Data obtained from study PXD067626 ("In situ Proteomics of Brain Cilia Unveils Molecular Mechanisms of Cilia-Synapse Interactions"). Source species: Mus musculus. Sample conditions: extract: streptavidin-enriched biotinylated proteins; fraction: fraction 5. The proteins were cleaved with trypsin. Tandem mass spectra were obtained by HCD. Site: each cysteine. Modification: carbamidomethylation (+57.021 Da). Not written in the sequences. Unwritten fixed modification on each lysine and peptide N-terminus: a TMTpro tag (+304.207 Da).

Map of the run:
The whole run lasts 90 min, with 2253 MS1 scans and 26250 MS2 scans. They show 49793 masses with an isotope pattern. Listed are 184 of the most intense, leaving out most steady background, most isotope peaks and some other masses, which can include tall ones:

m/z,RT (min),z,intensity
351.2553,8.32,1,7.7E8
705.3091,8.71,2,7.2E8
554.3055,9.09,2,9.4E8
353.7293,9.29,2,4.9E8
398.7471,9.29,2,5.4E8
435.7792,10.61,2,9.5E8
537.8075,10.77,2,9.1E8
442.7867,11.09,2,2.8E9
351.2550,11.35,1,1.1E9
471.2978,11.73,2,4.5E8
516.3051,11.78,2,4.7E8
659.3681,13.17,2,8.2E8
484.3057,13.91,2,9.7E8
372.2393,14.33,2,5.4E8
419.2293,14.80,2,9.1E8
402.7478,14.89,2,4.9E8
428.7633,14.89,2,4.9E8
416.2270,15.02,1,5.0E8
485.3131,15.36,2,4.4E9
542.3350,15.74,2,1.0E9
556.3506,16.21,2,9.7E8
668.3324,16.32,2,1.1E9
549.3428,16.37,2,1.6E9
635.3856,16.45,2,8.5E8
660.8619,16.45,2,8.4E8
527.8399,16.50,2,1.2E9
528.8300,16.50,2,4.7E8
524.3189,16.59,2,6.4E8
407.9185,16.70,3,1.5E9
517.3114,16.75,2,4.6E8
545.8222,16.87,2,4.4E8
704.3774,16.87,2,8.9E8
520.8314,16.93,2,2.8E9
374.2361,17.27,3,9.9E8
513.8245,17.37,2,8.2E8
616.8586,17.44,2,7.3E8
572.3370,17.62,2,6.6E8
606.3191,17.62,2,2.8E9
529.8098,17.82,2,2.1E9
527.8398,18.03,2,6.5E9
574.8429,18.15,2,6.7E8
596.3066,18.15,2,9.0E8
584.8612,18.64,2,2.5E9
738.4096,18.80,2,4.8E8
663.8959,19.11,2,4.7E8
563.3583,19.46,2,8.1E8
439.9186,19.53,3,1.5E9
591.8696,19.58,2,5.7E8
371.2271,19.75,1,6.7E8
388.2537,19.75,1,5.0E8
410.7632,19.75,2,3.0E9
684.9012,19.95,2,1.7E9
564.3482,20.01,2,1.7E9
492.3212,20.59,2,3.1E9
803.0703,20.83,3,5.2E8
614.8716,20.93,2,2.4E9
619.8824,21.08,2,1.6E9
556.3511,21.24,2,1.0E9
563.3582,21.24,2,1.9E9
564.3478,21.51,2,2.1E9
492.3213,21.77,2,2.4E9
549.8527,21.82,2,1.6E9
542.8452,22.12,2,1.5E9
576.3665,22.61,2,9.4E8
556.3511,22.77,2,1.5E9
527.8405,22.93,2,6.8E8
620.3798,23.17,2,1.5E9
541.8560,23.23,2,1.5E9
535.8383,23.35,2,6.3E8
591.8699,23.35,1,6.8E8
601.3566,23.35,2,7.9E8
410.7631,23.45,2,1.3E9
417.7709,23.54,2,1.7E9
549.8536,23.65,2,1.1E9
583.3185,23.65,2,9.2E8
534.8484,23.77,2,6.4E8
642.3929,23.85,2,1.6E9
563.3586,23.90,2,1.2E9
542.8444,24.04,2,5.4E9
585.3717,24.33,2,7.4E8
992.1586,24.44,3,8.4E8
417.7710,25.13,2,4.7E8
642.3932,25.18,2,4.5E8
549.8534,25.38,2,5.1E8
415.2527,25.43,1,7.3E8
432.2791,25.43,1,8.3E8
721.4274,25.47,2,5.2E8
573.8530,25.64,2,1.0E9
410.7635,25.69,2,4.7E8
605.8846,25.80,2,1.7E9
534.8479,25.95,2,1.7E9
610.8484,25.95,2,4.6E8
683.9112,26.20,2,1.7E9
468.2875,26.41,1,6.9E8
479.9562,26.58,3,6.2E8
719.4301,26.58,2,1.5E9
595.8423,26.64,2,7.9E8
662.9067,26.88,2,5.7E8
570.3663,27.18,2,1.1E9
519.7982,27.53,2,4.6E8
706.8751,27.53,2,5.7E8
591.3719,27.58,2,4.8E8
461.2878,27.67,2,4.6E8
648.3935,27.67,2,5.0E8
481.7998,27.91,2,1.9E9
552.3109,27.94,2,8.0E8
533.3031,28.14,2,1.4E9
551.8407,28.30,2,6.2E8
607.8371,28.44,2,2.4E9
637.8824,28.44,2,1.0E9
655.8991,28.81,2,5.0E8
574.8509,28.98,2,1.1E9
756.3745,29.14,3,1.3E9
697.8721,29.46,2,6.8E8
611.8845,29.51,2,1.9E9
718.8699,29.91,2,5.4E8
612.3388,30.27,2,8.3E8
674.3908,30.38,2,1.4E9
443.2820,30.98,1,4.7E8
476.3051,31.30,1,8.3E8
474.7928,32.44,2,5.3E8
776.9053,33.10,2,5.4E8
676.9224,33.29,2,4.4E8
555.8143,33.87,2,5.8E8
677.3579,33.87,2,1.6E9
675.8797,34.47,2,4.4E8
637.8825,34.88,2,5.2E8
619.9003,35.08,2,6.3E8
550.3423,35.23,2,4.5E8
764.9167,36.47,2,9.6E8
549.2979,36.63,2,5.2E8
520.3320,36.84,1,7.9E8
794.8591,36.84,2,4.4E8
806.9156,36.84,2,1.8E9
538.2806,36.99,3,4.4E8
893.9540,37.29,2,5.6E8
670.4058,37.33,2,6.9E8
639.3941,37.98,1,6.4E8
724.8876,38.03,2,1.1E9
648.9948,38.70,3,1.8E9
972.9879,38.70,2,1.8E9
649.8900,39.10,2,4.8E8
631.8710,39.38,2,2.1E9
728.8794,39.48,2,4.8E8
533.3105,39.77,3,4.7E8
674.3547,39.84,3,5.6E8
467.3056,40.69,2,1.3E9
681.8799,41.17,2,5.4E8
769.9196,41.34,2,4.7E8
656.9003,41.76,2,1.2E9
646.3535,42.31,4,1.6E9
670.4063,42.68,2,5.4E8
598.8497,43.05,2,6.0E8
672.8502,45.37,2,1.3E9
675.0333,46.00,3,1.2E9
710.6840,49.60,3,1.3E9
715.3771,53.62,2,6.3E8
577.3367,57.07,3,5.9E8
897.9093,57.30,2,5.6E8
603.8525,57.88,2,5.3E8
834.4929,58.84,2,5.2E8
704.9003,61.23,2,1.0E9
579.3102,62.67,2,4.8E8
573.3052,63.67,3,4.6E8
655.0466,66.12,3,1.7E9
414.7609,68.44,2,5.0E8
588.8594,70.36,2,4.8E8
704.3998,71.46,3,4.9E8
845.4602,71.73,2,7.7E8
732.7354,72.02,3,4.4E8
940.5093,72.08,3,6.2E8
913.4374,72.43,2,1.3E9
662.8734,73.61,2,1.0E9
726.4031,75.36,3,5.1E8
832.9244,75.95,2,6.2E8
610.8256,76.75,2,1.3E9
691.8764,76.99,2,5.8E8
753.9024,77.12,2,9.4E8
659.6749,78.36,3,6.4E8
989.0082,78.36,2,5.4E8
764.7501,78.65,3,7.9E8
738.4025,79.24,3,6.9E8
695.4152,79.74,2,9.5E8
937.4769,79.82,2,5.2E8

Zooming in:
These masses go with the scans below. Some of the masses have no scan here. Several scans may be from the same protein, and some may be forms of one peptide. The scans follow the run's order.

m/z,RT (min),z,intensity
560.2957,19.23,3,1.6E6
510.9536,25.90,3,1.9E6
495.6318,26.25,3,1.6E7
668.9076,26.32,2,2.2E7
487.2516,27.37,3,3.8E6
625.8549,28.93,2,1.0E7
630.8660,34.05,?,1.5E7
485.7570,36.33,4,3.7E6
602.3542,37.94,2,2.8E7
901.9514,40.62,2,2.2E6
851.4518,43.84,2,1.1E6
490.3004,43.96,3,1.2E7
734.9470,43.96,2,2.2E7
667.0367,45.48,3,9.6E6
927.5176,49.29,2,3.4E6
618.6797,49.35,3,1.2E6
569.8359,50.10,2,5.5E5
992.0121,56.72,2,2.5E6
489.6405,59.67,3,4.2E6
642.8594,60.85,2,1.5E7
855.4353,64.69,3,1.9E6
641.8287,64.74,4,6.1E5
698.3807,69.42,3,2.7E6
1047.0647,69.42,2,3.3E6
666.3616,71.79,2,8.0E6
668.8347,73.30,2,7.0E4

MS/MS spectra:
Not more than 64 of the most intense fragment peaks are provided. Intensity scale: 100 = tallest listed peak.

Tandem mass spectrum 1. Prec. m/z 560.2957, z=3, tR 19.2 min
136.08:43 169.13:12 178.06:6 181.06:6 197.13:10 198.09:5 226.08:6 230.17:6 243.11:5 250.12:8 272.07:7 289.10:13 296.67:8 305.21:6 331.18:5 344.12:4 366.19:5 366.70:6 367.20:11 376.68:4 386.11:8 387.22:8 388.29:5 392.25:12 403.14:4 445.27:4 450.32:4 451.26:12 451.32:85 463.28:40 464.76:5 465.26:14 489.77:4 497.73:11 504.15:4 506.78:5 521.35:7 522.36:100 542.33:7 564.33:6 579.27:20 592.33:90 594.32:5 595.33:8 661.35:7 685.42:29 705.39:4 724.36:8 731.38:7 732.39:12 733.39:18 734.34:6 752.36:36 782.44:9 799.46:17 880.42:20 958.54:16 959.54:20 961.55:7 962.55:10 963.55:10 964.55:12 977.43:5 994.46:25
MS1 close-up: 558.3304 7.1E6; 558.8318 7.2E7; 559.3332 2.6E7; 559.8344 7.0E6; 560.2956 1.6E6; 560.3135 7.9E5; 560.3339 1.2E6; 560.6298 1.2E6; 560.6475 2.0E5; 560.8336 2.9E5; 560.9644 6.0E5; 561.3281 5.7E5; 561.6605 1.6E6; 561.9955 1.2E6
Proposed peptide: SAECQNYAK [confident]
Source protein: Ribosome-binding protein 1 (Rrbp1, Q99PL5)
Identified fragments: 451.32 = y1 +K, 522.36 = y2 +A, 685.42 = y3 +Y, 799.46 = y4 +N, 392.25 = b1 +S, 463.28 = b2 +A, 592.33 = b3 +E, 752.36 = b4 +C, 880.42 = b5 +Q, 994.46 = b6 +N, 782.44 = y4-NH3, 445.27 = b2-H2O, 734.34 = b4-H2O, 977.43 = b6-NH3, 564.33 = a3, 724.36 = a4, 243.11 = internal QN, 289.10 = internal CQ, 403.14 = internal CQN, 136.08 = Y immonium, 305.21 = tag ion

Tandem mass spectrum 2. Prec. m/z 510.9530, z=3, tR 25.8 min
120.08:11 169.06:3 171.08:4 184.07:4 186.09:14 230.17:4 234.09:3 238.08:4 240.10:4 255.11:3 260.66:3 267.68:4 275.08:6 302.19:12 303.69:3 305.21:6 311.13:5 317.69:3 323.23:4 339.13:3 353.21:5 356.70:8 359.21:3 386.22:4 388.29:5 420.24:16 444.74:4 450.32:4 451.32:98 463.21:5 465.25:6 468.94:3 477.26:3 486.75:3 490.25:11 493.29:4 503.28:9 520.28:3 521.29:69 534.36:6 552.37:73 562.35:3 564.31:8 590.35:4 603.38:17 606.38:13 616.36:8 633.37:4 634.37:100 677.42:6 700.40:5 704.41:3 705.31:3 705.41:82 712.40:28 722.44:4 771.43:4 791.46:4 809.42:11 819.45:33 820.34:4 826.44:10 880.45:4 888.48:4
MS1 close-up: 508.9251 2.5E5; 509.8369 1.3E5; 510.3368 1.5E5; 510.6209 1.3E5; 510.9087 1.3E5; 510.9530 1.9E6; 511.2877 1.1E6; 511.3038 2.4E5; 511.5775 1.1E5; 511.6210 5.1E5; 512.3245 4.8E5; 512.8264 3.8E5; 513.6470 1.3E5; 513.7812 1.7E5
Proposed peptide: DTLANCTK [confident]
Source protein: Rho guanine nucleotide exchange factor 2 (Arhgef2, Q60875)
Identified fragments: 451.32 = y1 +K, 552.37 = y2 +T, 712.40 = y3 +C, 356.70 = y3²⁺, 826.44 = y4 +N, 420.24 = b1 +D, 521.29 = b2 +T, 634.37 = b3 +L, 705.41 = b4 +A, 819.45 = b5 +N, 534.36 = y2-H2O, 267.68 = y2-H2O²⁺, 809.42 = y4-NH3, 880.45 = y5-NH3, 503.28 = b2-H2O, 616.36 = b3-H2O, 493.29 = a2, 606.38 = a3, 677.42 = a4, 791.46 = a5, 186.09 = internal AN, 275.08 = internal NC, 305.21 = tag ion

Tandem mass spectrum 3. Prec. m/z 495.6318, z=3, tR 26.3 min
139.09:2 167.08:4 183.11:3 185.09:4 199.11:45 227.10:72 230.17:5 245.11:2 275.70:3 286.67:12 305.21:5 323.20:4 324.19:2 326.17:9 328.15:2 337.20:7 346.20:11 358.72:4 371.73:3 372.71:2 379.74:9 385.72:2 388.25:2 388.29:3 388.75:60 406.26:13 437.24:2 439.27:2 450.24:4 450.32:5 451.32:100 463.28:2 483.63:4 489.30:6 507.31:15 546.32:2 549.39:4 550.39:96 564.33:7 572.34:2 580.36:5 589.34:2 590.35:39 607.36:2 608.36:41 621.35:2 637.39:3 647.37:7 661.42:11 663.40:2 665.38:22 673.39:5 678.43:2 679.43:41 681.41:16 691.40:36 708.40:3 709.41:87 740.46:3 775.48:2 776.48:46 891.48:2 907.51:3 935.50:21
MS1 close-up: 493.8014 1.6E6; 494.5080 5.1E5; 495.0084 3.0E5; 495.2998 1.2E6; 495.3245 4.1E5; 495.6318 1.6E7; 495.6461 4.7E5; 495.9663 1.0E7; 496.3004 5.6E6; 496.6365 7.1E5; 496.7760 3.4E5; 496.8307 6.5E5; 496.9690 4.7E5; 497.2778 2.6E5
Proposed peptide: TTTTPEVK [confident]
Source protein: Microtubule-associated protein 1B (Map1b, P14873)
Identified fragments: 451.32 = y1 +K, 550.39 = y2 +V, 275.70 = y2²⁺, 679.43 = y3 +E, 776.48 = y4 +P, 388.75 = y4²⁺, 439.27 = y5²⁺ +T, 406.26 = b1 +T, 507.31 = b2 +T, 608.36 = b3 +T, 709.41 = b4 +T, 935.50 = b6 +PE, 661.42 = y3-H2O, 379.74 = y4-H2O²⁺, 489.30 = b2-H2O, 590.35 = b3-H2O, 691.40 = b4-H2O, 580.36 = a3, 681.41 = a4, 907.51 = a6, 199.11 = internal TP, 227.10 = internal PE, 326.17 = internal PEV, 328.15 = internal TPE, 305.21 = tag ion

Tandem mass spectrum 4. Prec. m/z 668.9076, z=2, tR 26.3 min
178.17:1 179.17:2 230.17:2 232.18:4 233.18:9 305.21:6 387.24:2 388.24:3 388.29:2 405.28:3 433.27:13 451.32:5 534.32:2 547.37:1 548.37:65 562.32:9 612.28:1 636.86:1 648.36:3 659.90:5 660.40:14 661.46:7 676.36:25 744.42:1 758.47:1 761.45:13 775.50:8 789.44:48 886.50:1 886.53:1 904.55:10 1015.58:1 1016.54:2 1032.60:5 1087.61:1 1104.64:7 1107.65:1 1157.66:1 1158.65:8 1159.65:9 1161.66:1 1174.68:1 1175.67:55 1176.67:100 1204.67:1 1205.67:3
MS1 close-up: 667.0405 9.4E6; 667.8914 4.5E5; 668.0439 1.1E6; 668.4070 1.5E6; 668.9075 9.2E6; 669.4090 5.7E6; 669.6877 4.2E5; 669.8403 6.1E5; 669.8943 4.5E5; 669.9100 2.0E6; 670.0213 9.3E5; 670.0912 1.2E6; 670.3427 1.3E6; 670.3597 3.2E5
Proposed peptide: AGDQIPK [likely]
Source protein: Beta-centractin (Actr1b, Q8R5C5) (or a close relative), if the peptide is right
Identified fragments: 451.32 = y1 +K, 548.37 = y2 +P, 661.46 = y3 +I, 904.55 = y5 +DQ, 433.27 = b2 +AG, 676.36 = b4 +DQ, 789.44 = b5 +I, 886.50 = b6 +P, 886.53 = y5-H2O, 405.28 = a2, 648.36 = a4, 761.45 = a5, 659.90 = precursor-H2O²⁺, 660.40 = precursor-NH3²⁺, 305.21 = tag ion

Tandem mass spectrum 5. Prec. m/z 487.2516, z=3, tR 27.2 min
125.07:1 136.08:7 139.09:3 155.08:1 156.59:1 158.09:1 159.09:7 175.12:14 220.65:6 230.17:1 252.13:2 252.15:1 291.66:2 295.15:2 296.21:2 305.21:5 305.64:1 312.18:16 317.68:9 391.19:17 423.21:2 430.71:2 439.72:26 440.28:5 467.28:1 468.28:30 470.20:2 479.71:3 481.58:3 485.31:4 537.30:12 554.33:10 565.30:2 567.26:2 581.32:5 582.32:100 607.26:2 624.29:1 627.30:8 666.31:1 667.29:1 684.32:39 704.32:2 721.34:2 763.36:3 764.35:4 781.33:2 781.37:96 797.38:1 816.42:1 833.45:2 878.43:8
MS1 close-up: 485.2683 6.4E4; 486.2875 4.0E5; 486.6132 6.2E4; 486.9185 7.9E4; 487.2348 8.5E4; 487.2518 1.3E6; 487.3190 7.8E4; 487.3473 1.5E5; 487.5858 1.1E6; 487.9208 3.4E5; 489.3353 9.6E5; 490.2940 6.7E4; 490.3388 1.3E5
Proposed peptide: YNPPGWEHR [confident]
Source protein: Myotubularin-related protein 5 (Sbf1, Q6ZPE2)
Identified fragments: 175.12 = y1 +R, 312.18 = y2 +H, 156.59 = y2²⁺, 627.30 = y4 +WE, 684.32 = y5 +G, 781.37 = y6 +P, 391.19 = y6²⁺, 878.43 = y7 +P, 439.72 = y7²⁺, 468.28 = b1 +Y, 582.32 = b2 +N, 833.45 = b5 +PPG, 158.09 = y1-NH3, 295.15 = y2-NH3, 423.21 = y3-H2O, 305.64 = y4-NH3²⁺, 666.31 = y5-H2O, 667.29 = y5-NH3, 763.36 = y6-H2O, 764.35 = y6-NH3, 430.71 = y7-H2O²⁺, 565.30 = b2-NH3, 816.42 = b5-NH3, 440.28 = a1, 554.33 = a2, 481.58 = precursor-NH3³⁺, 155.08 = internal PG, 252.13 = internal PPG, 470.20 = internal PGWE, 567.26 = internal PPGWE, 607.26 = internal PGWEH, 704.32 = internal PPGWEH, 136.08 = Y immonium, 159.09 = W immonium, 305.21 = tag ion

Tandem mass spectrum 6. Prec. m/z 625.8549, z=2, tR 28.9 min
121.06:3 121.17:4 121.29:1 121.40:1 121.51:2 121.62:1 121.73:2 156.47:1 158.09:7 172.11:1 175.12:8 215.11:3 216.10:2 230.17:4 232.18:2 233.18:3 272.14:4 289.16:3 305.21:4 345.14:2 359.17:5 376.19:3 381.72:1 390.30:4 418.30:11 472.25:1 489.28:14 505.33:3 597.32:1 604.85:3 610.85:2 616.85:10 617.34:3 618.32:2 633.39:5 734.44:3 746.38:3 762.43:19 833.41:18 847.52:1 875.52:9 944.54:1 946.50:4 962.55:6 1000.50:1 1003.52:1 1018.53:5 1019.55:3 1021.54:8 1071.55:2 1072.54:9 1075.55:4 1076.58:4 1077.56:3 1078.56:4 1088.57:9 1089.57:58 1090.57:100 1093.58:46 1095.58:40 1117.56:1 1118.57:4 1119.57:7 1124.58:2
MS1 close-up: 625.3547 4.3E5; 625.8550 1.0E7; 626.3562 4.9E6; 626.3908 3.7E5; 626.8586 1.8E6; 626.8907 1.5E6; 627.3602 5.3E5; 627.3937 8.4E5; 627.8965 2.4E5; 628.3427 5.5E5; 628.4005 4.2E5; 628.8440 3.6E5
Proposed peptide: LSQELSGGR [confident]
Source protein: Actin-related protein 3B (Actr3b, Q641P0)
Identified fragments: 175.12 = y1 +R, 289.16 = y3 +GG, 376.19 = y4 +S, 489.28 = y5 +L, 618.32 = y6 +E, 746.38 = y7 +Q, 833.41 = y8 +S, 418.30 = b1 +L, 505.33 = b2 +S, 633.39 = b3 +Q, 762.43 = b4 +E, 875.52 = b5 +L, 962.55 = b6 +S, 158.09 = y1-NH3, 215.11 = y2-NH3, 272.14 = y3-NH3, 359.17 = y4-NH3, 472.25 = y5-NH3, 944.54 = b6-H2O, 390.30 = a1, 734.44 = a4, 847.52 = a5, 616.85 = precursor-H2O²⁺, 617.34 = precursor-NH3²⁺, 345.14 = internal SQE, 305.21 = tag ion

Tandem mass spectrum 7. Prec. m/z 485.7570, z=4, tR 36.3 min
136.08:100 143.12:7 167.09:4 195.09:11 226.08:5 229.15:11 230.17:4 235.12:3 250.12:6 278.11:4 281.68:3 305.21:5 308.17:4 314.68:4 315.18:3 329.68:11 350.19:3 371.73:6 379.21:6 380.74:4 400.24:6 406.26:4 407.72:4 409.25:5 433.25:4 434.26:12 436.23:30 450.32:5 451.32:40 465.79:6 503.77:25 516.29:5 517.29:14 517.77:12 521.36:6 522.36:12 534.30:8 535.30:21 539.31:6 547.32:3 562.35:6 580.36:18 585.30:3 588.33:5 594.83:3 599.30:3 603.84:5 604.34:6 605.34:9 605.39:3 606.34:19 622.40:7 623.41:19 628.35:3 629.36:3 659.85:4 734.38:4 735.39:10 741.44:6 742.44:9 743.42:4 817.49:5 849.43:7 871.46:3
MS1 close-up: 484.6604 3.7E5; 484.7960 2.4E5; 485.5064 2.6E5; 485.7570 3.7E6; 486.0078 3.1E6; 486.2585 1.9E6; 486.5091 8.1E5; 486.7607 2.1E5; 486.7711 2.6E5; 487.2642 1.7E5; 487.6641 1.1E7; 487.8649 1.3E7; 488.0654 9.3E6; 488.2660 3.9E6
Proposed peptide: THDVGGYYYEK [confident]
Source protein: Microtubule-associated protein 1B (Map1b, P14873)
Identified fragments: 451.32 = y1 +K, 580.36 = y2 +E, 743.42 = y3 +Y, 406.26 = b1 +T, 329.68 = b3²⁺ +HD, 379.21 = b4²⁺ +V, 407.72 = b5²⁺ +G, 871.46 = b6 +G, 436.23 = b6²⁺, 517.77 = b7²⁺ +Y, 599.30 = b8²⁺ +Y, 562.35 = y2-H2O, 281.68 = y2-H2O²⁺, 278.11 = internal GGY, 136.08 = Y immonium, 305.21 = tag ion

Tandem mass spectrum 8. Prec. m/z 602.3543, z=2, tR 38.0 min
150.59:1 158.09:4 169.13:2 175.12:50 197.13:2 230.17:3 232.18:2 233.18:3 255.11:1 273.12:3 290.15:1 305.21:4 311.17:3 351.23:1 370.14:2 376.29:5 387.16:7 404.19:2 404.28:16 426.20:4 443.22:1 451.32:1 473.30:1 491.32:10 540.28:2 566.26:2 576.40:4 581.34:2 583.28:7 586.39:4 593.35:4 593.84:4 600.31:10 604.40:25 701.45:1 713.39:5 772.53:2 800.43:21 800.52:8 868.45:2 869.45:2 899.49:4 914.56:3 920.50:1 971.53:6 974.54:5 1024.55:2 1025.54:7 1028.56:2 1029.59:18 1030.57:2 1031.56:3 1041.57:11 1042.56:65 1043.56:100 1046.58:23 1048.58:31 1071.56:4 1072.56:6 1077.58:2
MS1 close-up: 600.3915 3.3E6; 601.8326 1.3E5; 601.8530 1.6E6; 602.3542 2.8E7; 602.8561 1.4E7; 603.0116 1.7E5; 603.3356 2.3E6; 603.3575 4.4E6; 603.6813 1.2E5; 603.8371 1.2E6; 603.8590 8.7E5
Proposed peptide: VSLPVNDR [confident]
Source protein: WD repeat and FYVE domain-containing protein 3 (Wdfy3, Q6VNB8)
Identified fragments: 175.12 = y1 +R, 290.15 = y2 +D, 404.19 = y3 +N, 600.31 = y5 +PV, 713.39 = y6 +L, 800.43 = y7 +S, 404.28 = b1 +V, 491.32 = b2 +S, 604.40 = b3 +L, 701.45 = b4 +P, 800.52 = b5 +V, 914.56 = b6 +N, 1029.59 = b7 +D, 158.09 = y1-NH3, 273.12 = y2-NH3, 387.16 = y3-NH3, 583.28 = y5-NH3, 473.30 = b2-H2O, 586.39 = b3-H2O, 376.29 = a1, 576.40 = a3, 772.53 = a5, 593.35 = precursor-H2O²⁺, 593.84 = precursor-NH3²⁺, 169.13 = internal PV-CO, 197.13 = internal PV, 311.17 = internal PVN, 426.20 = internal PVND, 305.21 = tag ion

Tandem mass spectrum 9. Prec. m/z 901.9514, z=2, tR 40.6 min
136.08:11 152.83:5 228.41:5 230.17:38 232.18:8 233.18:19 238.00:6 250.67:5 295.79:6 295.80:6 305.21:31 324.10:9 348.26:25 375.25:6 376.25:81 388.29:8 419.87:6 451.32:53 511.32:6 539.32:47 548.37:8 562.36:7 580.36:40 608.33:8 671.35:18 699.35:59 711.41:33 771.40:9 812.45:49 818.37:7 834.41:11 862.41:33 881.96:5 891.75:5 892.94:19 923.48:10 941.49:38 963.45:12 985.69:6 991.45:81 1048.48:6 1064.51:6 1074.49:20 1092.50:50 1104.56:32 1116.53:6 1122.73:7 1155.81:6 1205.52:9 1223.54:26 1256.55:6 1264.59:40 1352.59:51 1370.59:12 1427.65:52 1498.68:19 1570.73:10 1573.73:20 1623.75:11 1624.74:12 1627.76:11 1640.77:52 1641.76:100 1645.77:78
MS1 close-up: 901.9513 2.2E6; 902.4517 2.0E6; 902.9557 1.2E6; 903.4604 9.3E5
Proposed peptide: AYCYETMEK [confident]
Source protein: Microtubule-associated protein 1B (Map1b, P14873)
Identified fragments: 451.32 = y1 +K, 580.36 = y2 +E, 711.41 = y3 +M, 812.45 = y4 +T, 941.49 = y5 +E, 1104.56 = y6 +Y, 1264.59 = y7 +C, 1427.65 = y8 +Y, 376.25 = b1 +A, 539.32 = b2 +Y, 699.35 = b3 +C, 862.41 = b4 +Y, 991.45 = b5 +E, 1092.50 = b6 +T, 1223.54 = b7 +M, 1352.59 = b8 +E, 562.36 = y2-H2O, 923.48 = y5-H2O, 1074.49 = b6-H2O, 1205.52 = b7-H2O, 348.26 = a1, 511.32 = a2, 671.35 = a3, 834.41 = a4, 963.45 = a5, 1064.51 = a6, 892.94 = precursor-H2O²⁺, 324.10 = internal YC, 136.08 = Y immonium, 305.21 = tag ion

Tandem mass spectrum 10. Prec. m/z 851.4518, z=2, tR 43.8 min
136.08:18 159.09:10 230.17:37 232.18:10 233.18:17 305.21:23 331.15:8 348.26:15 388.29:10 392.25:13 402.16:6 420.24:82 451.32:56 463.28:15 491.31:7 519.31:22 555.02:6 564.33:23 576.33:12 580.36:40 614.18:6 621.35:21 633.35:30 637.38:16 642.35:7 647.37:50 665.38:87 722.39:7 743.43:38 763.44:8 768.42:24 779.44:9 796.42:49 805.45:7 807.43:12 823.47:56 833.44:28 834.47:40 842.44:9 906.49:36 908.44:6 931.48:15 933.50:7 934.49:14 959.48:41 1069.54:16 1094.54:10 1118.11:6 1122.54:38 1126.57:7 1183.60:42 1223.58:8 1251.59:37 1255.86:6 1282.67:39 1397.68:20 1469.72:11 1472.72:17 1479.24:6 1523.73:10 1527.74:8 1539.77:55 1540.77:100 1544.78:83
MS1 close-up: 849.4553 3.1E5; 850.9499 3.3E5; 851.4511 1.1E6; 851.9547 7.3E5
Against scan 7, this peptide measures about 238.11 Da lighter. Recurring here: that scan's y1, y2 and y3. Shifted by that mass: that scan's b6 to 633.35 (b4 here).
Proposed peptide: DVGGYYYEK [confident]
Source protein: Microtubule-associated protein 1B (Map1b, P14873)
Identified fragments: 451.32 = y1 +K, 580.36 = y2 +E, 743.43 = y3 +Y, 906.49 = y4 +Y, 1126.57 = y6 +GY, 1183.60 = y7 +G, 1282.67 = y8 +V, 420.24 = b1 +D, 519.31 = b2 +V, 576.33 = b3 +G, 633.35 = b4 +G, 796.42 = b5 +Y, 959.48 = b6 +Y, 1122.54 = b7 +Y, 1251.59 = b8 +E, 392.25 = a1, 491.31 = a2, 768.42 = a5, 931.48 = a6, 1094.54 = a7, 136.08 = Y immonium, 305.21 = tag ion

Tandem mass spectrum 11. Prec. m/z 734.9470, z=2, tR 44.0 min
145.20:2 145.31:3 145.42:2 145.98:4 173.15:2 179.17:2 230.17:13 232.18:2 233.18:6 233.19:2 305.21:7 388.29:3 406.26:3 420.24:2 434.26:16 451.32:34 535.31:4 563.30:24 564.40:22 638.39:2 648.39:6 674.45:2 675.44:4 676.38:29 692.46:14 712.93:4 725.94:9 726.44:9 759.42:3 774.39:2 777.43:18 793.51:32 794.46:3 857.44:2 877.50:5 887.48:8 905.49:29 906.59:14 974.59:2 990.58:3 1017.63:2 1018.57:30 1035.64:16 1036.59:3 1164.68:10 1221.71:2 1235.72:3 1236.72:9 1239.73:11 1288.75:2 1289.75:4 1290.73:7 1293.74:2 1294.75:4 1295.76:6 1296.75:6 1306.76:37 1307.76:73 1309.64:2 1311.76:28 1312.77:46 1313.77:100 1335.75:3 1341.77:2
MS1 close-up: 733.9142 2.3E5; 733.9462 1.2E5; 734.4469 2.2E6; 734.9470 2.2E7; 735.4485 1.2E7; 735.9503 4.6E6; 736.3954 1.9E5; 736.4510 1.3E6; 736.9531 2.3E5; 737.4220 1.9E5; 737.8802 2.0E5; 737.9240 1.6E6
Proposed peptide: EEITQLK [confident]
Source protein: Ribosome-binding protein 1 (Rrbp1, Q99PL5)
Identified fragments: 451.32 = y1 +K, 564.40 = y2 +L, 692.46 = y3 +Q, 793.51 = y4 +T, 906.59 = y5 +I, 1035.64 = y6 +E, 434.26 = b1 +E, 563.30 = b2 +E, 676.38 = b3 +I, 777.43 = b4 +T, 905.49 = b5 +Q, 1018.57 = b6 +L, 674.45 = y3-H2O, 675.44 = y3-NH3, 1017.63 = y6-H2O, 759.42 = b4-H2O, 887.48 = b5-H2O, 406.26 = a1, 535.31 = a2, 648.39 = a3, 877.50 = a5, 990.58 = a6, 725.94 = precursor-H2O²⁺, 726.44 = precursor-NH3²⁺, 305.21 = tag ion

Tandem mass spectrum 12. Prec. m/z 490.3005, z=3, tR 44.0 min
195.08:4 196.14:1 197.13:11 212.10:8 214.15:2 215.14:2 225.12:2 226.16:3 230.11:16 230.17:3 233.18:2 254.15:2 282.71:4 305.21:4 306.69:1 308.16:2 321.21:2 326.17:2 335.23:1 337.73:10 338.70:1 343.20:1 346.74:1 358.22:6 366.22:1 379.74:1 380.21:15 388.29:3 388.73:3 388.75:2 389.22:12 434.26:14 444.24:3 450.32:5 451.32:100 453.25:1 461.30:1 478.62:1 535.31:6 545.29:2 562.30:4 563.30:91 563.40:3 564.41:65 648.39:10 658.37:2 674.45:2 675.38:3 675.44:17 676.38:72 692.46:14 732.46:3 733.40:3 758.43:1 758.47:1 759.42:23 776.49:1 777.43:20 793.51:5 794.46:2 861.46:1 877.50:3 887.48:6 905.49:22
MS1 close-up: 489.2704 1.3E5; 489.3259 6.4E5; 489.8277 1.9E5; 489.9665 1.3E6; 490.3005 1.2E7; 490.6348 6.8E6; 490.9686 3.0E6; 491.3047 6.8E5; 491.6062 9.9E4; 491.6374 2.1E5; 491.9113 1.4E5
Same neutral mass as scan 11, at another charge and at about the same time. The peaks in common include scan 11's b2, b3, b4, b5, y1, y2, y3 and y4.
Proposed peptide: EEITQLK [confident]
Source protein: Ribosome-binding protein 1 (Rrbp1, Q99PL5)
Identified fragments: 451.32 = y1 +K, 226.16 = y1²⁺, 564.41 = y2 +L, 282.71 = y2²⁺, 692.46 = y3 +Q, 346.74 = y3²⁺, 793.51 = y4 +T, 434.26 = b1 +E, 563.30 = b2 +E, 676.38 = b3 +I, 777.43 = b4 +T, 905.49 = b5 +Q, 674.45 = y3-H2O, 675.44 = y3-NH3, 776.49 = y4-NH3, 388.75 = y4-NH3²⁺, 545.29 = b2-H2O, 658.37 = b3-H2O, 759.42 = b4-H2O, 887.48 = b5-H2O, 535.31 = a2, 648.39 = a3, 877.50 = a5, 197.13 = internal IT-H2O, 212.10 = internal TQ-H2O, 215.14 = internal IT, 230.11 = internal TQ, 343.20 = internal ITQ, 305.21 = tag ion

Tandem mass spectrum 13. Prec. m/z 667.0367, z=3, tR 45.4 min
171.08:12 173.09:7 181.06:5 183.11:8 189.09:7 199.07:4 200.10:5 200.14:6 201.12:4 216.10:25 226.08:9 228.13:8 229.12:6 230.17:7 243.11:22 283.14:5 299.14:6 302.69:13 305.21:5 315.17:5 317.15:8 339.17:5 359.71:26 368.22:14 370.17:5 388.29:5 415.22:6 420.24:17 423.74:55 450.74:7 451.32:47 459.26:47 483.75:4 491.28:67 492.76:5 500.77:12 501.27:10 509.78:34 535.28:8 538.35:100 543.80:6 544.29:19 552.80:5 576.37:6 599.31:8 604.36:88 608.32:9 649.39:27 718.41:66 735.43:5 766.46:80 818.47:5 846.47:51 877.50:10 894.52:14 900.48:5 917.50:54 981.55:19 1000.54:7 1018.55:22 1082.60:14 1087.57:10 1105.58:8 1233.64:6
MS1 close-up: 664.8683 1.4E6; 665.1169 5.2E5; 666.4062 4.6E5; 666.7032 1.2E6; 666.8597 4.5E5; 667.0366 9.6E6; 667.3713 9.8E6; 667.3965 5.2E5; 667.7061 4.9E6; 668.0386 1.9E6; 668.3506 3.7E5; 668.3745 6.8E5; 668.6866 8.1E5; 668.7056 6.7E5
Proposed peptide: DALNQATSQVESK [confident]
Source protein: Ribosome-binding protein 1 (Rrbp1, Q99PL5)
Identified fragments: 451.32 = y1 +K, 538.35 = y2 +S, 766.46 = y4 +VE, 894.52 = y5 +Q, 981.55 = y6 +S, 1082.60 = y7 +T, 420.24 = b1 +D, 491.28 = b2 +A, 604.36 = b3 +L, 718.41 = b4 +N, 846.47 = b5 +Q, 917.50 = b6 +A, 1018.55 = b7 +T, 1105.58 = b8 +S, 1233.64 = b9 +Q, 649.39 = y3-H2O, 877.50 = y5-NH3, 900.48 = b6-NH3, 1000.54 = b7-H2O, 1087.57 = b8-H2O, 576.37 = a3, 818.47 = a5, 171.08 = internal TS-H2O, 173.09 = internal AT, 189.09 = internal TS, 200.10 = internal QA, 200.14 = internal LN-CO, 201.12 = internal VE-CO, 216.10 = internal SQ, 228.13 = internal LN, 229.12 = internal VE, 243.11 = internal NQ, 299.14 = internal TSQ-H2O, 315.17 = internal SQV, 317.15 = internal TSQ, 305.21 = tag ion

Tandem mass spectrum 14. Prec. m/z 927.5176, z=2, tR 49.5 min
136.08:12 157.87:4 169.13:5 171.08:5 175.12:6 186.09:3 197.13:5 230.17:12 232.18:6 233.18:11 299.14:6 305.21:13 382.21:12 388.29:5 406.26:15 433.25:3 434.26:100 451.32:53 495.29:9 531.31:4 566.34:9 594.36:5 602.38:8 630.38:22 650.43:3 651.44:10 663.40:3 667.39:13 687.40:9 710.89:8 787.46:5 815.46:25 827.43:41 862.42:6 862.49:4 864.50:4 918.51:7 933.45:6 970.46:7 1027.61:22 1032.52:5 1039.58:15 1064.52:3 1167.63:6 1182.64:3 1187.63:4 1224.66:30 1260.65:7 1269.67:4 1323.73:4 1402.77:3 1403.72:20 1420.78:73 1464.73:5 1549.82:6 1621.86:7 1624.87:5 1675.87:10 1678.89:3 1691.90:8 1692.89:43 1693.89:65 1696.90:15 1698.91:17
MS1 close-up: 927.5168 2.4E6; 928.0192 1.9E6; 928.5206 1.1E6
Proposed peptide: EPVGQIVCTDK [confident]
Source protein: WD repeat and FYVE domain-containing protein 3 (Wdfy3, Q6VNB8)
Identified fragments: 451.32 = y1 +K, 566.34 = y2 +D, 667.39 = y3 +T, 827.43 = y4 +C, 1039.58 = y6 +IV, 1167.63 = y7 +Q, 1224.66 = y8 +G, 1323.73 = y9 +V, 1420.78 = y10 +P, 710.89 = y10²⁺, 434.26 = b1 +E, 531.31 = b2 +P, 630.38 = b3 +V, 687.40 = b4 +G, 815.46 = b5 +Q, 1027.61 = b7 +IV, 1187.63 = b8 +C, 1403.72 = b10 +TD, 1402.77 = y10-H2O, 406.26 = a1, 602.38 = a3, 787.46 = a5, 918.51 = precursor-H2O²⁺, 169.13 = internal PV-CO, 186.09 = internal GQ, 197.13 = internal PV, 382.21 = internal PVGQ, 495.29 = internal PVGQI, 594.36 = internal PVGQIV, 305.21 = tag ion

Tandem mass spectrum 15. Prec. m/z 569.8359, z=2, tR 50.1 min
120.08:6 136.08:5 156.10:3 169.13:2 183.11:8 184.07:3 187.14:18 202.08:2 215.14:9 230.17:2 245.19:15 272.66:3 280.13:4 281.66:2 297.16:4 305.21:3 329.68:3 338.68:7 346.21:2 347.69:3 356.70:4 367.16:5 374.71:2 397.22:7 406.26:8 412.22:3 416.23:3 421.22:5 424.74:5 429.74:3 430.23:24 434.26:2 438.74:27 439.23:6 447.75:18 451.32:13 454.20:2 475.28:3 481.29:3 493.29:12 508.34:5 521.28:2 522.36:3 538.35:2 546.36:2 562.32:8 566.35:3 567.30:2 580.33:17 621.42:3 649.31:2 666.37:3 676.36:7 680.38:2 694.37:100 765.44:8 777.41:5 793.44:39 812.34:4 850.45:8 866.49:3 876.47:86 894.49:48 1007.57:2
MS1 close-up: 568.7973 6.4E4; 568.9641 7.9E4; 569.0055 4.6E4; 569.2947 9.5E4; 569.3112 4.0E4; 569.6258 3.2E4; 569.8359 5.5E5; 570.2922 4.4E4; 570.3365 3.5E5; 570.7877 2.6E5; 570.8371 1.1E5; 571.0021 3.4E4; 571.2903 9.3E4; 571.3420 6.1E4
Proposed peptide: TSSNVTII [confident]
Source protein: Protein ABHD13 (Abhd13, Q80UX8)
Identified fragments: 245.19 = y2 +II, 406.26 = b1 +T, 493.29 = b2 +S, 580.33 = b3 +S, 694.37 = b4 +N, 793.44 = b5 +V, 894.49 = b6 +T, 1007.57 = b7 +I, 475.28 = b2-H2O, 562.32 = b3-H2O, 676.36 = b4-H2O, 876.47 = b6-H2O, 666.37 = a4, 765.44 = a5, 866.49 = a6, 184.07 = internal SN-H2O, 187.14 = internal TI-CO, 202.08 = internal SN, 215.14 = internal TI, 305.21 = tag ion

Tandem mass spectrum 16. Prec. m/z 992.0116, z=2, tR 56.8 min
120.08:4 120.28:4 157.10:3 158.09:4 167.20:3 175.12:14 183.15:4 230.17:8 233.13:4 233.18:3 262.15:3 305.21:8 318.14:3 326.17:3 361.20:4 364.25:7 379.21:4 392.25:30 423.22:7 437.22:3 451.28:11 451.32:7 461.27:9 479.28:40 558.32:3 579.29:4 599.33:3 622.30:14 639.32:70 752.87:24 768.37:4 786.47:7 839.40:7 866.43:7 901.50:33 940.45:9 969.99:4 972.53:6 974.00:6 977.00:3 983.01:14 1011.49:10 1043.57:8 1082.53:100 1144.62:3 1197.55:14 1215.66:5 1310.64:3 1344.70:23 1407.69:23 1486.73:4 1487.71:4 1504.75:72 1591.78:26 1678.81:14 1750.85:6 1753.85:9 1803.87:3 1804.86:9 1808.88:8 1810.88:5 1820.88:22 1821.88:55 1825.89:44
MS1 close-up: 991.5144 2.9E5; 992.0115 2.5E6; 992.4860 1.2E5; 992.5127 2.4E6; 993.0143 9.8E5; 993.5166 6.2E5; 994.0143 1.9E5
Proposed peptide: SSPPIDAATAEPYGFR [confident]
Source protein: Microtubule-associated protein 1B (Map1b, P14873)
Identified fragments: 175.12 = y1 +R, 379.21 = y3 +GF, 639.32 = y5 +PY, 768.37 = y6 +E, 839.40 = y7 +A, 940.45 = y8 +T, 1011.49 = y9 +A, 1082.53 = y10 +A, 1197.55 = y11 +D, 1310.64 = y12 +I, 1407.69 = y13 +P, 1504.75 = y14 +P, 752.87 = y14²⁺, 1591.78 = y15 +S, 392.25 = b1 +S, 479.28 = b2 +S, 786.47 = b5 +PPI, 901.50 = b6 +D, 972.53 = b7 +A, 1043.57 = b8 +A, 1144.62 = b9 +T, 1215.66 = b10 +A, 1344.70 = b11 +E, 158.09 = y1-NH3, 361.20 = y3-H2O, 622.30 = y5-NH3, 1486.73 = y14-H2O, 1487.71 = y14-NH3, 461.27 = b2-H2O, 558.32 = b3-H2O, 364.25 = a1, 451.28 = a2, 983.01 = precursor-H2O²⁺, 318.14 = internal PYG, 326.17 = internal PID, 423.22 = internal PPID, 120.08 = F immonium, 305.21 = tag ion

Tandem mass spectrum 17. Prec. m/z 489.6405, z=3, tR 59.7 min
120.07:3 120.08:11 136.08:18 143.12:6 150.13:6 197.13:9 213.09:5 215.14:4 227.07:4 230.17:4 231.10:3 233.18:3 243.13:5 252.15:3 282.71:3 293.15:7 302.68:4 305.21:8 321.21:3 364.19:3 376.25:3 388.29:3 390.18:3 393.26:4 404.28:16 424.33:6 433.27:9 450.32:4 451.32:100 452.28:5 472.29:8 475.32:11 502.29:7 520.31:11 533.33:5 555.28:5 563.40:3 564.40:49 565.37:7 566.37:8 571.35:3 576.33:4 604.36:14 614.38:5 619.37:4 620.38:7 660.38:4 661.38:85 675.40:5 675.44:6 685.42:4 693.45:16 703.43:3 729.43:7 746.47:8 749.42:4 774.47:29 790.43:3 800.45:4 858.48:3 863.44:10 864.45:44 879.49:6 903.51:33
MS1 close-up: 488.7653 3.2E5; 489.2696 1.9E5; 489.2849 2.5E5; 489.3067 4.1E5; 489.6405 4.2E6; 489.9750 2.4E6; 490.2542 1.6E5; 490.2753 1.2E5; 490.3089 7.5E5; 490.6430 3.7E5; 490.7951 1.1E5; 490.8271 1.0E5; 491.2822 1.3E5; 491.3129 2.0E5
Proposed peptide: VAEGLELK [confident]
Source protein: Delta(14)-sterol reductase TM7SF2 (Tm7sf2, Q71KT5)
Identified fragments: 451.32 = y1 +K, 564.40 = y2 +L, 282.71 = y2²⁺, 693.45 = y3 +E, 404.28 = b1 +V, 475.32 = b2 +A, 604.36 = b3 +E, 661.38 = b4 +G, 774.47 = b5 +L, 903.51 = b6 +E, 675.44 = y3-H2O, 746.47 = a5, 215.14 = internal LE-CO, 243.13 = internal LE, 305.21 = tag ion

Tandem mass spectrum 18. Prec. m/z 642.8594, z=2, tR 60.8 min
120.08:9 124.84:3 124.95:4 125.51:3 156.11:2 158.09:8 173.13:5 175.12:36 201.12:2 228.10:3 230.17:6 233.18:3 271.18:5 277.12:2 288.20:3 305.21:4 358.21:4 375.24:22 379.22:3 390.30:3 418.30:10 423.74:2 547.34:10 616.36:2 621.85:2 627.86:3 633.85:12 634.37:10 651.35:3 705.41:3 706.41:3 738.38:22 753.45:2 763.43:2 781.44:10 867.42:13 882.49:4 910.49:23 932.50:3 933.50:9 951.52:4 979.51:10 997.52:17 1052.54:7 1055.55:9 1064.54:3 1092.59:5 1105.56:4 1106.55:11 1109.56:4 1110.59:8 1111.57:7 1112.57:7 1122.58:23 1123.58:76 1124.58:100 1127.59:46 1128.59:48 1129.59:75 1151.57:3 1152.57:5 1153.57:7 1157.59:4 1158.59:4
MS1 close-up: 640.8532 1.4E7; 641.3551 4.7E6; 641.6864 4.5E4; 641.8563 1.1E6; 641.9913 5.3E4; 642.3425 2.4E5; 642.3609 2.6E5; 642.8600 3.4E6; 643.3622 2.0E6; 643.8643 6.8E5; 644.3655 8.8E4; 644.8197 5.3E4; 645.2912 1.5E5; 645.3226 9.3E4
Proposed peptide: LESFESLR [confident]
Source protein: Rho guanine nucleotide exchange factor 2 (Arhgef2, Q60875)
Identified fragments: 175.12 = y1 +R, 288.20 = y2 +L, 375.24 = y3 +S, 651.35 = y5 +FE, 738.38 = y6 +S, 867.42 = y7 +E, 418.30 = b1 +L, 547.34 = b2 +E, 634.37 = b3 +S, 781.44 = b4 +F, 910.49 = b5 +E, 997.52 = b6 +S, 1110.59 = b7 +L, 158.09 = y1-NH3, 271.18 = y2-NH3, 358.21 = y3-NH3, 616.36 = b3-H2O, 763.43 = b4-H2O, 979.51 = b6-H2O, 1092.59 = b7-H2O, 390.30 = a1, 753.45 = a4, 882.49 = a5, 633.85 = precursor-H2O²⁺, 120.08 = F immonium, 305.21 = tag ion

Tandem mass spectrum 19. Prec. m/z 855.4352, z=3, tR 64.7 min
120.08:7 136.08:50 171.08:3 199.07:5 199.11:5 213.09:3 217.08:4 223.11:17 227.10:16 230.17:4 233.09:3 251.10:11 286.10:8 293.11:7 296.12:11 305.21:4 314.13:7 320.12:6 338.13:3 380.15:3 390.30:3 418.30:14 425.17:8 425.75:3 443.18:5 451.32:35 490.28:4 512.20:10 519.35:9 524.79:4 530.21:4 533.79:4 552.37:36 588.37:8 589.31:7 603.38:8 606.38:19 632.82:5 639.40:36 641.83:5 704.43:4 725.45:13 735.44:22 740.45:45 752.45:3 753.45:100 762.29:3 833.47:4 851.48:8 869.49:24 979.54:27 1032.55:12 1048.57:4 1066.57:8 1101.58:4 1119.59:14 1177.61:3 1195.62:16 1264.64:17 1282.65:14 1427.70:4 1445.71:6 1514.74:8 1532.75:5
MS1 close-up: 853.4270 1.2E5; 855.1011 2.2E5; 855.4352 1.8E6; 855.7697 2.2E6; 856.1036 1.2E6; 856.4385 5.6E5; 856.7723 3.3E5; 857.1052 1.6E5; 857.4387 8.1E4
Proposed peptide: ITSFPESESYSYETSTK [confident]
Source protein: Microtubule-associated protein 1B (Map1b, P14873)
Identified fragments: 451.32 = y1 +K, 552.37 = y2 +T, 639.40 = y3 +S, 740.45 = y4 +T, 869.49 = y5 +E, 1032.55 = y6 +Y, 1119.59 = y7 +S, 641.83 = y8²⁺ +Y, 418.30 = b1 +I, 519.35 = b2 +T, 606.38 = b3 +S, 753.45 = b4 +F, 979.54 = b6 +PE, 1066.57 = b7 +S, 1195.62 = b8 +E, 1282.65 = b9 +S, 1445.71 = b10 +Y, 1532.75 = b11 +S, 851.48 = y5-H2O, 1101.58 = y7-H2O, 632.82 = y8-H2O²⁺, 588.37 = b3-H2O, 735.44 = b4-H2O, 1048.57 = b7-H2O, 1177.61 = b8-H2O, 1264.64 = b9-H2O, 1427.70 = b10-H2O, 1514.74 = b11-H2O, 390.30 = a1, 725.45 = a4, 199.07 = internal ES-H2O, 199.11 = internal PE-CO, 217.08 = internal ES, 223.11 = internal SY-CO, 227.10 = internal PE, 233.09 = internal SY-H2O, 251.10 = internal SY, 293.11 = internal YE, 296.12 = internal PES-H2O, 314.13 = internal PES, 320.12 = internal SYS-H2O, 338.13 = internal SYS, 380.15 = internal ESY, 443.18 = internal PESE, 530.21 = internal PESES, 120.08 = F immonium, 136.08 = Y immonium, 305.21 = tag ion

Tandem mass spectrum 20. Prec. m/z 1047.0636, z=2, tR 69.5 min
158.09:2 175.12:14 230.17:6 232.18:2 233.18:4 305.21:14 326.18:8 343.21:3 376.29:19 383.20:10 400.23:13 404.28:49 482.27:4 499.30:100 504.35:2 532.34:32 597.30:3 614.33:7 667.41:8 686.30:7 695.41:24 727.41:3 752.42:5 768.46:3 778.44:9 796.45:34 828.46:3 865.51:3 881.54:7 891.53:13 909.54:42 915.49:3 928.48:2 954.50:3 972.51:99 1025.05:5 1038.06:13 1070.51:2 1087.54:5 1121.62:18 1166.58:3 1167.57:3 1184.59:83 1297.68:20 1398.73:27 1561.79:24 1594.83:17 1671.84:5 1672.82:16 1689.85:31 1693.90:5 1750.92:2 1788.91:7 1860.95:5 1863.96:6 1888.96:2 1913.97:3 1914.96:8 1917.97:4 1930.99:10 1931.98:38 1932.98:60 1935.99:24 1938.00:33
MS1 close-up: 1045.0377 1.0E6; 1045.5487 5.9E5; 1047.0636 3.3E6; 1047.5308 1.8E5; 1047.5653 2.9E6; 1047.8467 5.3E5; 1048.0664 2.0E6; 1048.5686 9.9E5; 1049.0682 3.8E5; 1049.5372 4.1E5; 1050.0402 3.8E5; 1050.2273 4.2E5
Proposed peptide: VQYTLPDGSTLDVGPAR [confident]
Source protein: Beta-centractin (Actr1b, Q8R5C5)
Identified fragments: 175.12 = y1 +R, 343.21 = y3 +PA, 400.23 = y4 +G, 499.30 = y5 +V, 614.33 = y6 +D, 727.41 = y7 +L, 828.46 = y8 +T, 915.49 = y9 +S, 972.51 = y10 +G, 1087.54 = y11 +D, 1184.59 = y12 +P, 1297.68 = y13 +L, 1398.73 = y14 +T, 1561.79 = y15 +Y, 1689.85 = y16 +Q, 404.28 = b1 +V, 532.34 = b2 +Q, 695.41 = b3 +Y, 796.45 = b4 +T, 909.54 = b5 +L, 1121.62 = b7 +PD, 1594.83 = b12, 1693.90 = b13 +V, 1750.92 = b14 +G, 158.09 = y1-NH3, 326.18 = y3-NH3, 383.20 = y4-NH3, 482.27 = y5-NH3, 597.30 = y6-NH3, 954.50 = y10-H2O, 1070.51 = y11-NH3, 1166.58 = y12-H2O, 1167.57 = y12-NH3, 1671.84 = y16-H2O, 1672.82 = y16-NH3, 778.44 = b4-H2O, 891.53 = b5-H2O, 376.29 = a1, 504.35 = a2, 667.41 = a3, 768.46 = a4, 881.54 = a5, 1038.06 = precursor-H2O²⁺, 305.21 = tag ion

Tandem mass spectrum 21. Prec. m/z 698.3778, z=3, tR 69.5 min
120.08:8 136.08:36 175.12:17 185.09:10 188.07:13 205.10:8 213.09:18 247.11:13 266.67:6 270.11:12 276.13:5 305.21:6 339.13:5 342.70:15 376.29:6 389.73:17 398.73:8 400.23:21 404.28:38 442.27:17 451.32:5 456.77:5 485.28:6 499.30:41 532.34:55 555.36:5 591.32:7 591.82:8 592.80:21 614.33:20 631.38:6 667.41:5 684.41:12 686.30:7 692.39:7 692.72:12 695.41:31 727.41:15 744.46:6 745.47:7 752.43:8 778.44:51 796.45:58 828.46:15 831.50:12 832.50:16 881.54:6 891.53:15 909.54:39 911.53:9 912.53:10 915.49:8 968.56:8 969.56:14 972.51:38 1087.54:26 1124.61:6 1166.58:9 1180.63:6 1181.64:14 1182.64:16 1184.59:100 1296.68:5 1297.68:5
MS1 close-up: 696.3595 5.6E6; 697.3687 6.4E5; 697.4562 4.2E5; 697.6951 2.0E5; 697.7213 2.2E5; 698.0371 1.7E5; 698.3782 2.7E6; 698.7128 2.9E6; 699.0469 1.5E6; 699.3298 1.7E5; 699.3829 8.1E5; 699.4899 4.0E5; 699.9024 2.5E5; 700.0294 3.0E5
The same neutral mass as scan 20, at another charge and at about the same time. Recurring here: that scan's y6, y7, y8, y9, y10, y11, y12 and y13.
Proposed peptide: VQYTLPDGSTLDVGPAR [confident]
Source protein: Beta-centractin (Actr1b, Q8R5C5)
Identified fragments: 175.12 = y1 +R, 400.23 = y4 +GPA, 499.30 = y5 +V, 614.33 = y6 +D, 727.41 = y7 +L, 828.46 = y8 +T, 915.49 = y9 +S, 972.51 = y10 +G, 1087.54 = y11 +D, 1184.59 = y12 +P, 592.80 = y12²⁺, 1297.68 = y13 +L, 404.28 = b1 +V, 532.34 = b2 +Q, 695.41 = b3 +Y, 796.45 = b4 +T, 909.54 = b5 +L, 1166.58 = y12-H2O, 778.44 = b4-H2O, 891.53 = b5-H2O, 376.29 = a1, 667.41 = a3, 881.54 = a5, 185.09 = internal PD-CO, 213.09 = internal PD, 270.11 = internal PDG, 136.08 = Y immonium, 305.21 = tag ion
Probable co-eluting peptide: HLEINPDHSIIETLR/3 at m/z 697.72, with 555.36 = b2, 631.38 = y5, 684.41 = b3, 744.46 = y6, 831.50 = y7, 911.53 = b5, 968.56 = y8, 1180.63 = y10

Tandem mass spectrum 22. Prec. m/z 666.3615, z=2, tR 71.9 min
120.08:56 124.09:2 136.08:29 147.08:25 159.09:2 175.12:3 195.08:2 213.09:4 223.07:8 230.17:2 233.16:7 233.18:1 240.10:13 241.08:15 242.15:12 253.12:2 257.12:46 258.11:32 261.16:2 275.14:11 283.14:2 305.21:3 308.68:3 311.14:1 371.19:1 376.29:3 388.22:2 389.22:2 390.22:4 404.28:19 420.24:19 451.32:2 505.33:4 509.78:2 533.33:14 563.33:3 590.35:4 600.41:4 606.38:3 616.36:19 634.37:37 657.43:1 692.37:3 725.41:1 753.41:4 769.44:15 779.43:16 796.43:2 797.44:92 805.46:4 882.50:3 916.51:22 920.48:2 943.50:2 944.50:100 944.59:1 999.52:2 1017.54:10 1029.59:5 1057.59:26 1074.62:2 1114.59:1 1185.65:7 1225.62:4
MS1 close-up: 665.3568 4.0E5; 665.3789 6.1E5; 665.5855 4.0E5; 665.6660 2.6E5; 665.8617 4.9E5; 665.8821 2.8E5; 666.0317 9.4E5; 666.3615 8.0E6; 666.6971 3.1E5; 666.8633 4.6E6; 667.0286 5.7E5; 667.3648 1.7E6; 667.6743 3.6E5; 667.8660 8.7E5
Proposed peptide: DITYFIQQ [confident]
Source protein: Actin-related protein 3B (Actr3b, Q641P0) (or a close relative)
Identified fragments: 147.08 = y1 +Q, 275.14 = y2 +Q, 388.22 = y3 +I, 420.24 = b1 +D, 533.33 = b2 +I, 634.37 = b3 +T, 797.44 = b4 +Y, 944.50 = b5 +F, 1057.59 = b6 +I, 1185.65 = b7 +Q, 257.12 = y2-H2O, 258.11 = y2-NH3, 371.19 = y3-NH3, 616.36 = b3-H2O, 779.43 = b4-H2O, 505.33 = a2, 606.38 = a3, 769.44 = a4, 916.51 = a5, 1029.59 = a6, 233.16 = internal FI-CO, 242.15 = internal IQ, 261.16 = internal FI, 283.14 = internal YF-CO, 311.14 = internal YF, 389.22 = internal FIQ, 120.08 = F immonium, 136.08 = Y immonium, 305.21 = tag ion

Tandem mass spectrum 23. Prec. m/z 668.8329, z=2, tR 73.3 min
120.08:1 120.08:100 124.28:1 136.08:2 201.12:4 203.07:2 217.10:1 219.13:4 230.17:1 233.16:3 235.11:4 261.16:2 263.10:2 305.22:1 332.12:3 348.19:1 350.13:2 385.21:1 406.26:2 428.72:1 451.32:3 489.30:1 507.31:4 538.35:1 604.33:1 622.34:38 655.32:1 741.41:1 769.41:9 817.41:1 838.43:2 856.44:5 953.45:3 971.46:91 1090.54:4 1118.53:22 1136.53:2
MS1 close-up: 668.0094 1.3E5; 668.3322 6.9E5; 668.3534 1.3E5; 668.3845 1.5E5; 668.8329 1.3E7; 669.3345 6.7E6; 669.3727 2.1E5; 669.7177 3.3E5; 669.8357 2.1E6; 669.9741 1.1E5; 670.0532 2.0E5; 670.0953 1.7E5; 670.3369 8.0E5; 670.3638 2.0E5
Proposed peptide: TTDFSDFLS [confident]
Source protein: Cysteine and histidine-rich domain-containing protein 1 (Chordc1, Q9D1P4)
Identified fragments: 219.13 = y2 +LS, 406.26 = b1 +T, 507.31 = b2 +T, 622.34 = b3 +D, 769.41 = b4 +F, 856.44 = b5 +S, 971.46 = b6 +D, 1118.53 = b7 +F, 201.12 = y2-H2O, 348.19 = y3-H2O, 489.30 = b2-H2O, 604.33 = b3-H2O, 838.43 = b5-H2O, 953.45 = b6-H2O, 741.41 = a4, 1090.54 = a7, 203.07 = internal SD, 217.10 = internal FS-H2O, 233.16 = internal FL-CO, 235.11 = internal FS, 261.16 = internal FL, 263.10 = internal DF, 332.12 = internal DFS-H2O, 350.13 = internal DFS, 120.08 = F immonium, 305.22 = tag ion

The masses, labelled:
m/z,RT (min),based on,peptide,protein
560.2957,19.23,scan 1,SAECQNYAK,Rrbp1
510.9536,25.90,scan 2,DTLANCTK,Arhgef2
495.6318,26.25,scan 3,TTTTPEVK,Map1b
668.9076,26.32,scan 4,AGDQIPK (uncertain),"Actr1b (or a close relative), if the peptide is right"
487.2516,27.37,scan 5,YNPPGWEHR,Sbf1
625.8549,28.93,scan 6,LSQELSGGR,Actr3b
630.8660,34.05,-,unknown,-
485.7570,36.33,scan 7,THDVGGYYYEK,Map1b
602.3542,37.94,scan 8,VSLPVNDR,Wdfy3
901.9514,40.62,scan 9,AYCYETMEK,Map1b
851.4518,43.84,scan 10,DVGGYYYEK,Map1b
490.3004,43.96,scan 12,EEITQLK,Rrbp1
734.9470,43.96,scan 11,EEITQLK,Rrbp1
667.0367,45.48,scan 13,DALNQATSQVESK,Rrbp1
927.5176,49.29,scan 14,EPVGQIVCTDK,Wdfy3
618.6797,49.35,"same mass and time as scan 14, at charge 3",EPVGQIVCTDK,Wdfy3
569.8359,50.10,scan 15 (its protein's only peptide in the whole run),TSSNVTII,Abhd13 (rests on one peptide)
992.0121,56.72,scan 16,SSPPIDAATAEPYGFR,Map1b
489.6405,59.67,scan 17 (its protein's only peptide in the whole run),VAEGLELK,Tm7sf2 (rests on one peptide)
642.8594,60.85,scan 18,LESFESLR,Arhgef2
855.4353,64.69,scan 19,ITSFPESESYSYETSTK,Map1b
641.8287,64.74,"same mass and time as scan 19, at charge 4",ITSFPESESYSYETSTK,Map1b
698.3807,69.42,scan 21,VQYTLPDGSTLDVGPAR,Actr1b
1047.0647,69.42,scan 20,VQYTLPDGSTLDVGPAR,Actr1b
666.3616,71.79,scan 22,DITYFIQQ,Actr3b (or a close relative)
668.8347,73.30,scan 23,TTDFSDFLS,Chordc1

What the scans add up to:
- Scans 1, 11, 12 and 13: 3 peptides of Ribosome-binding protein 1 (Rrbp1, Q99PL5). These scans cover residues 1010-1022, 1412-1420 and 1539-1545 of its 1605 residues.
- Scans 2 and 18: 2 peptides of Rho guanine nucleotide exchange factor 2 (Arhgef2, Q60875). These scans cover residues 81-88 and 644-651 of its 985 residues.
- Scans 3, 7, 9, 10, 16 and 19: 6 peptides of Microtubule-associated protein 1B (Map1b, P14873). These scans cover residues 1814-1829, 1894-1904, 2010-2026, 2035-2043 and 2298-2305 of its 2464 residues.
- Scans 6 and 22: 2 peptides of Actin-related protein 3B (Actr3b, Q641P0). These scans cover residues 199-206 and 349-357 of its 418 residues. 1 of the peptides could also come from a close relative.
- Scans 8 and 14: 2 peptides of WD repeat and FYVE domain-containing protein 3 (Wdfy3, Q6VNB8). These scans cover residues 2220-2227 and 3002-3012 of its 3508 residues.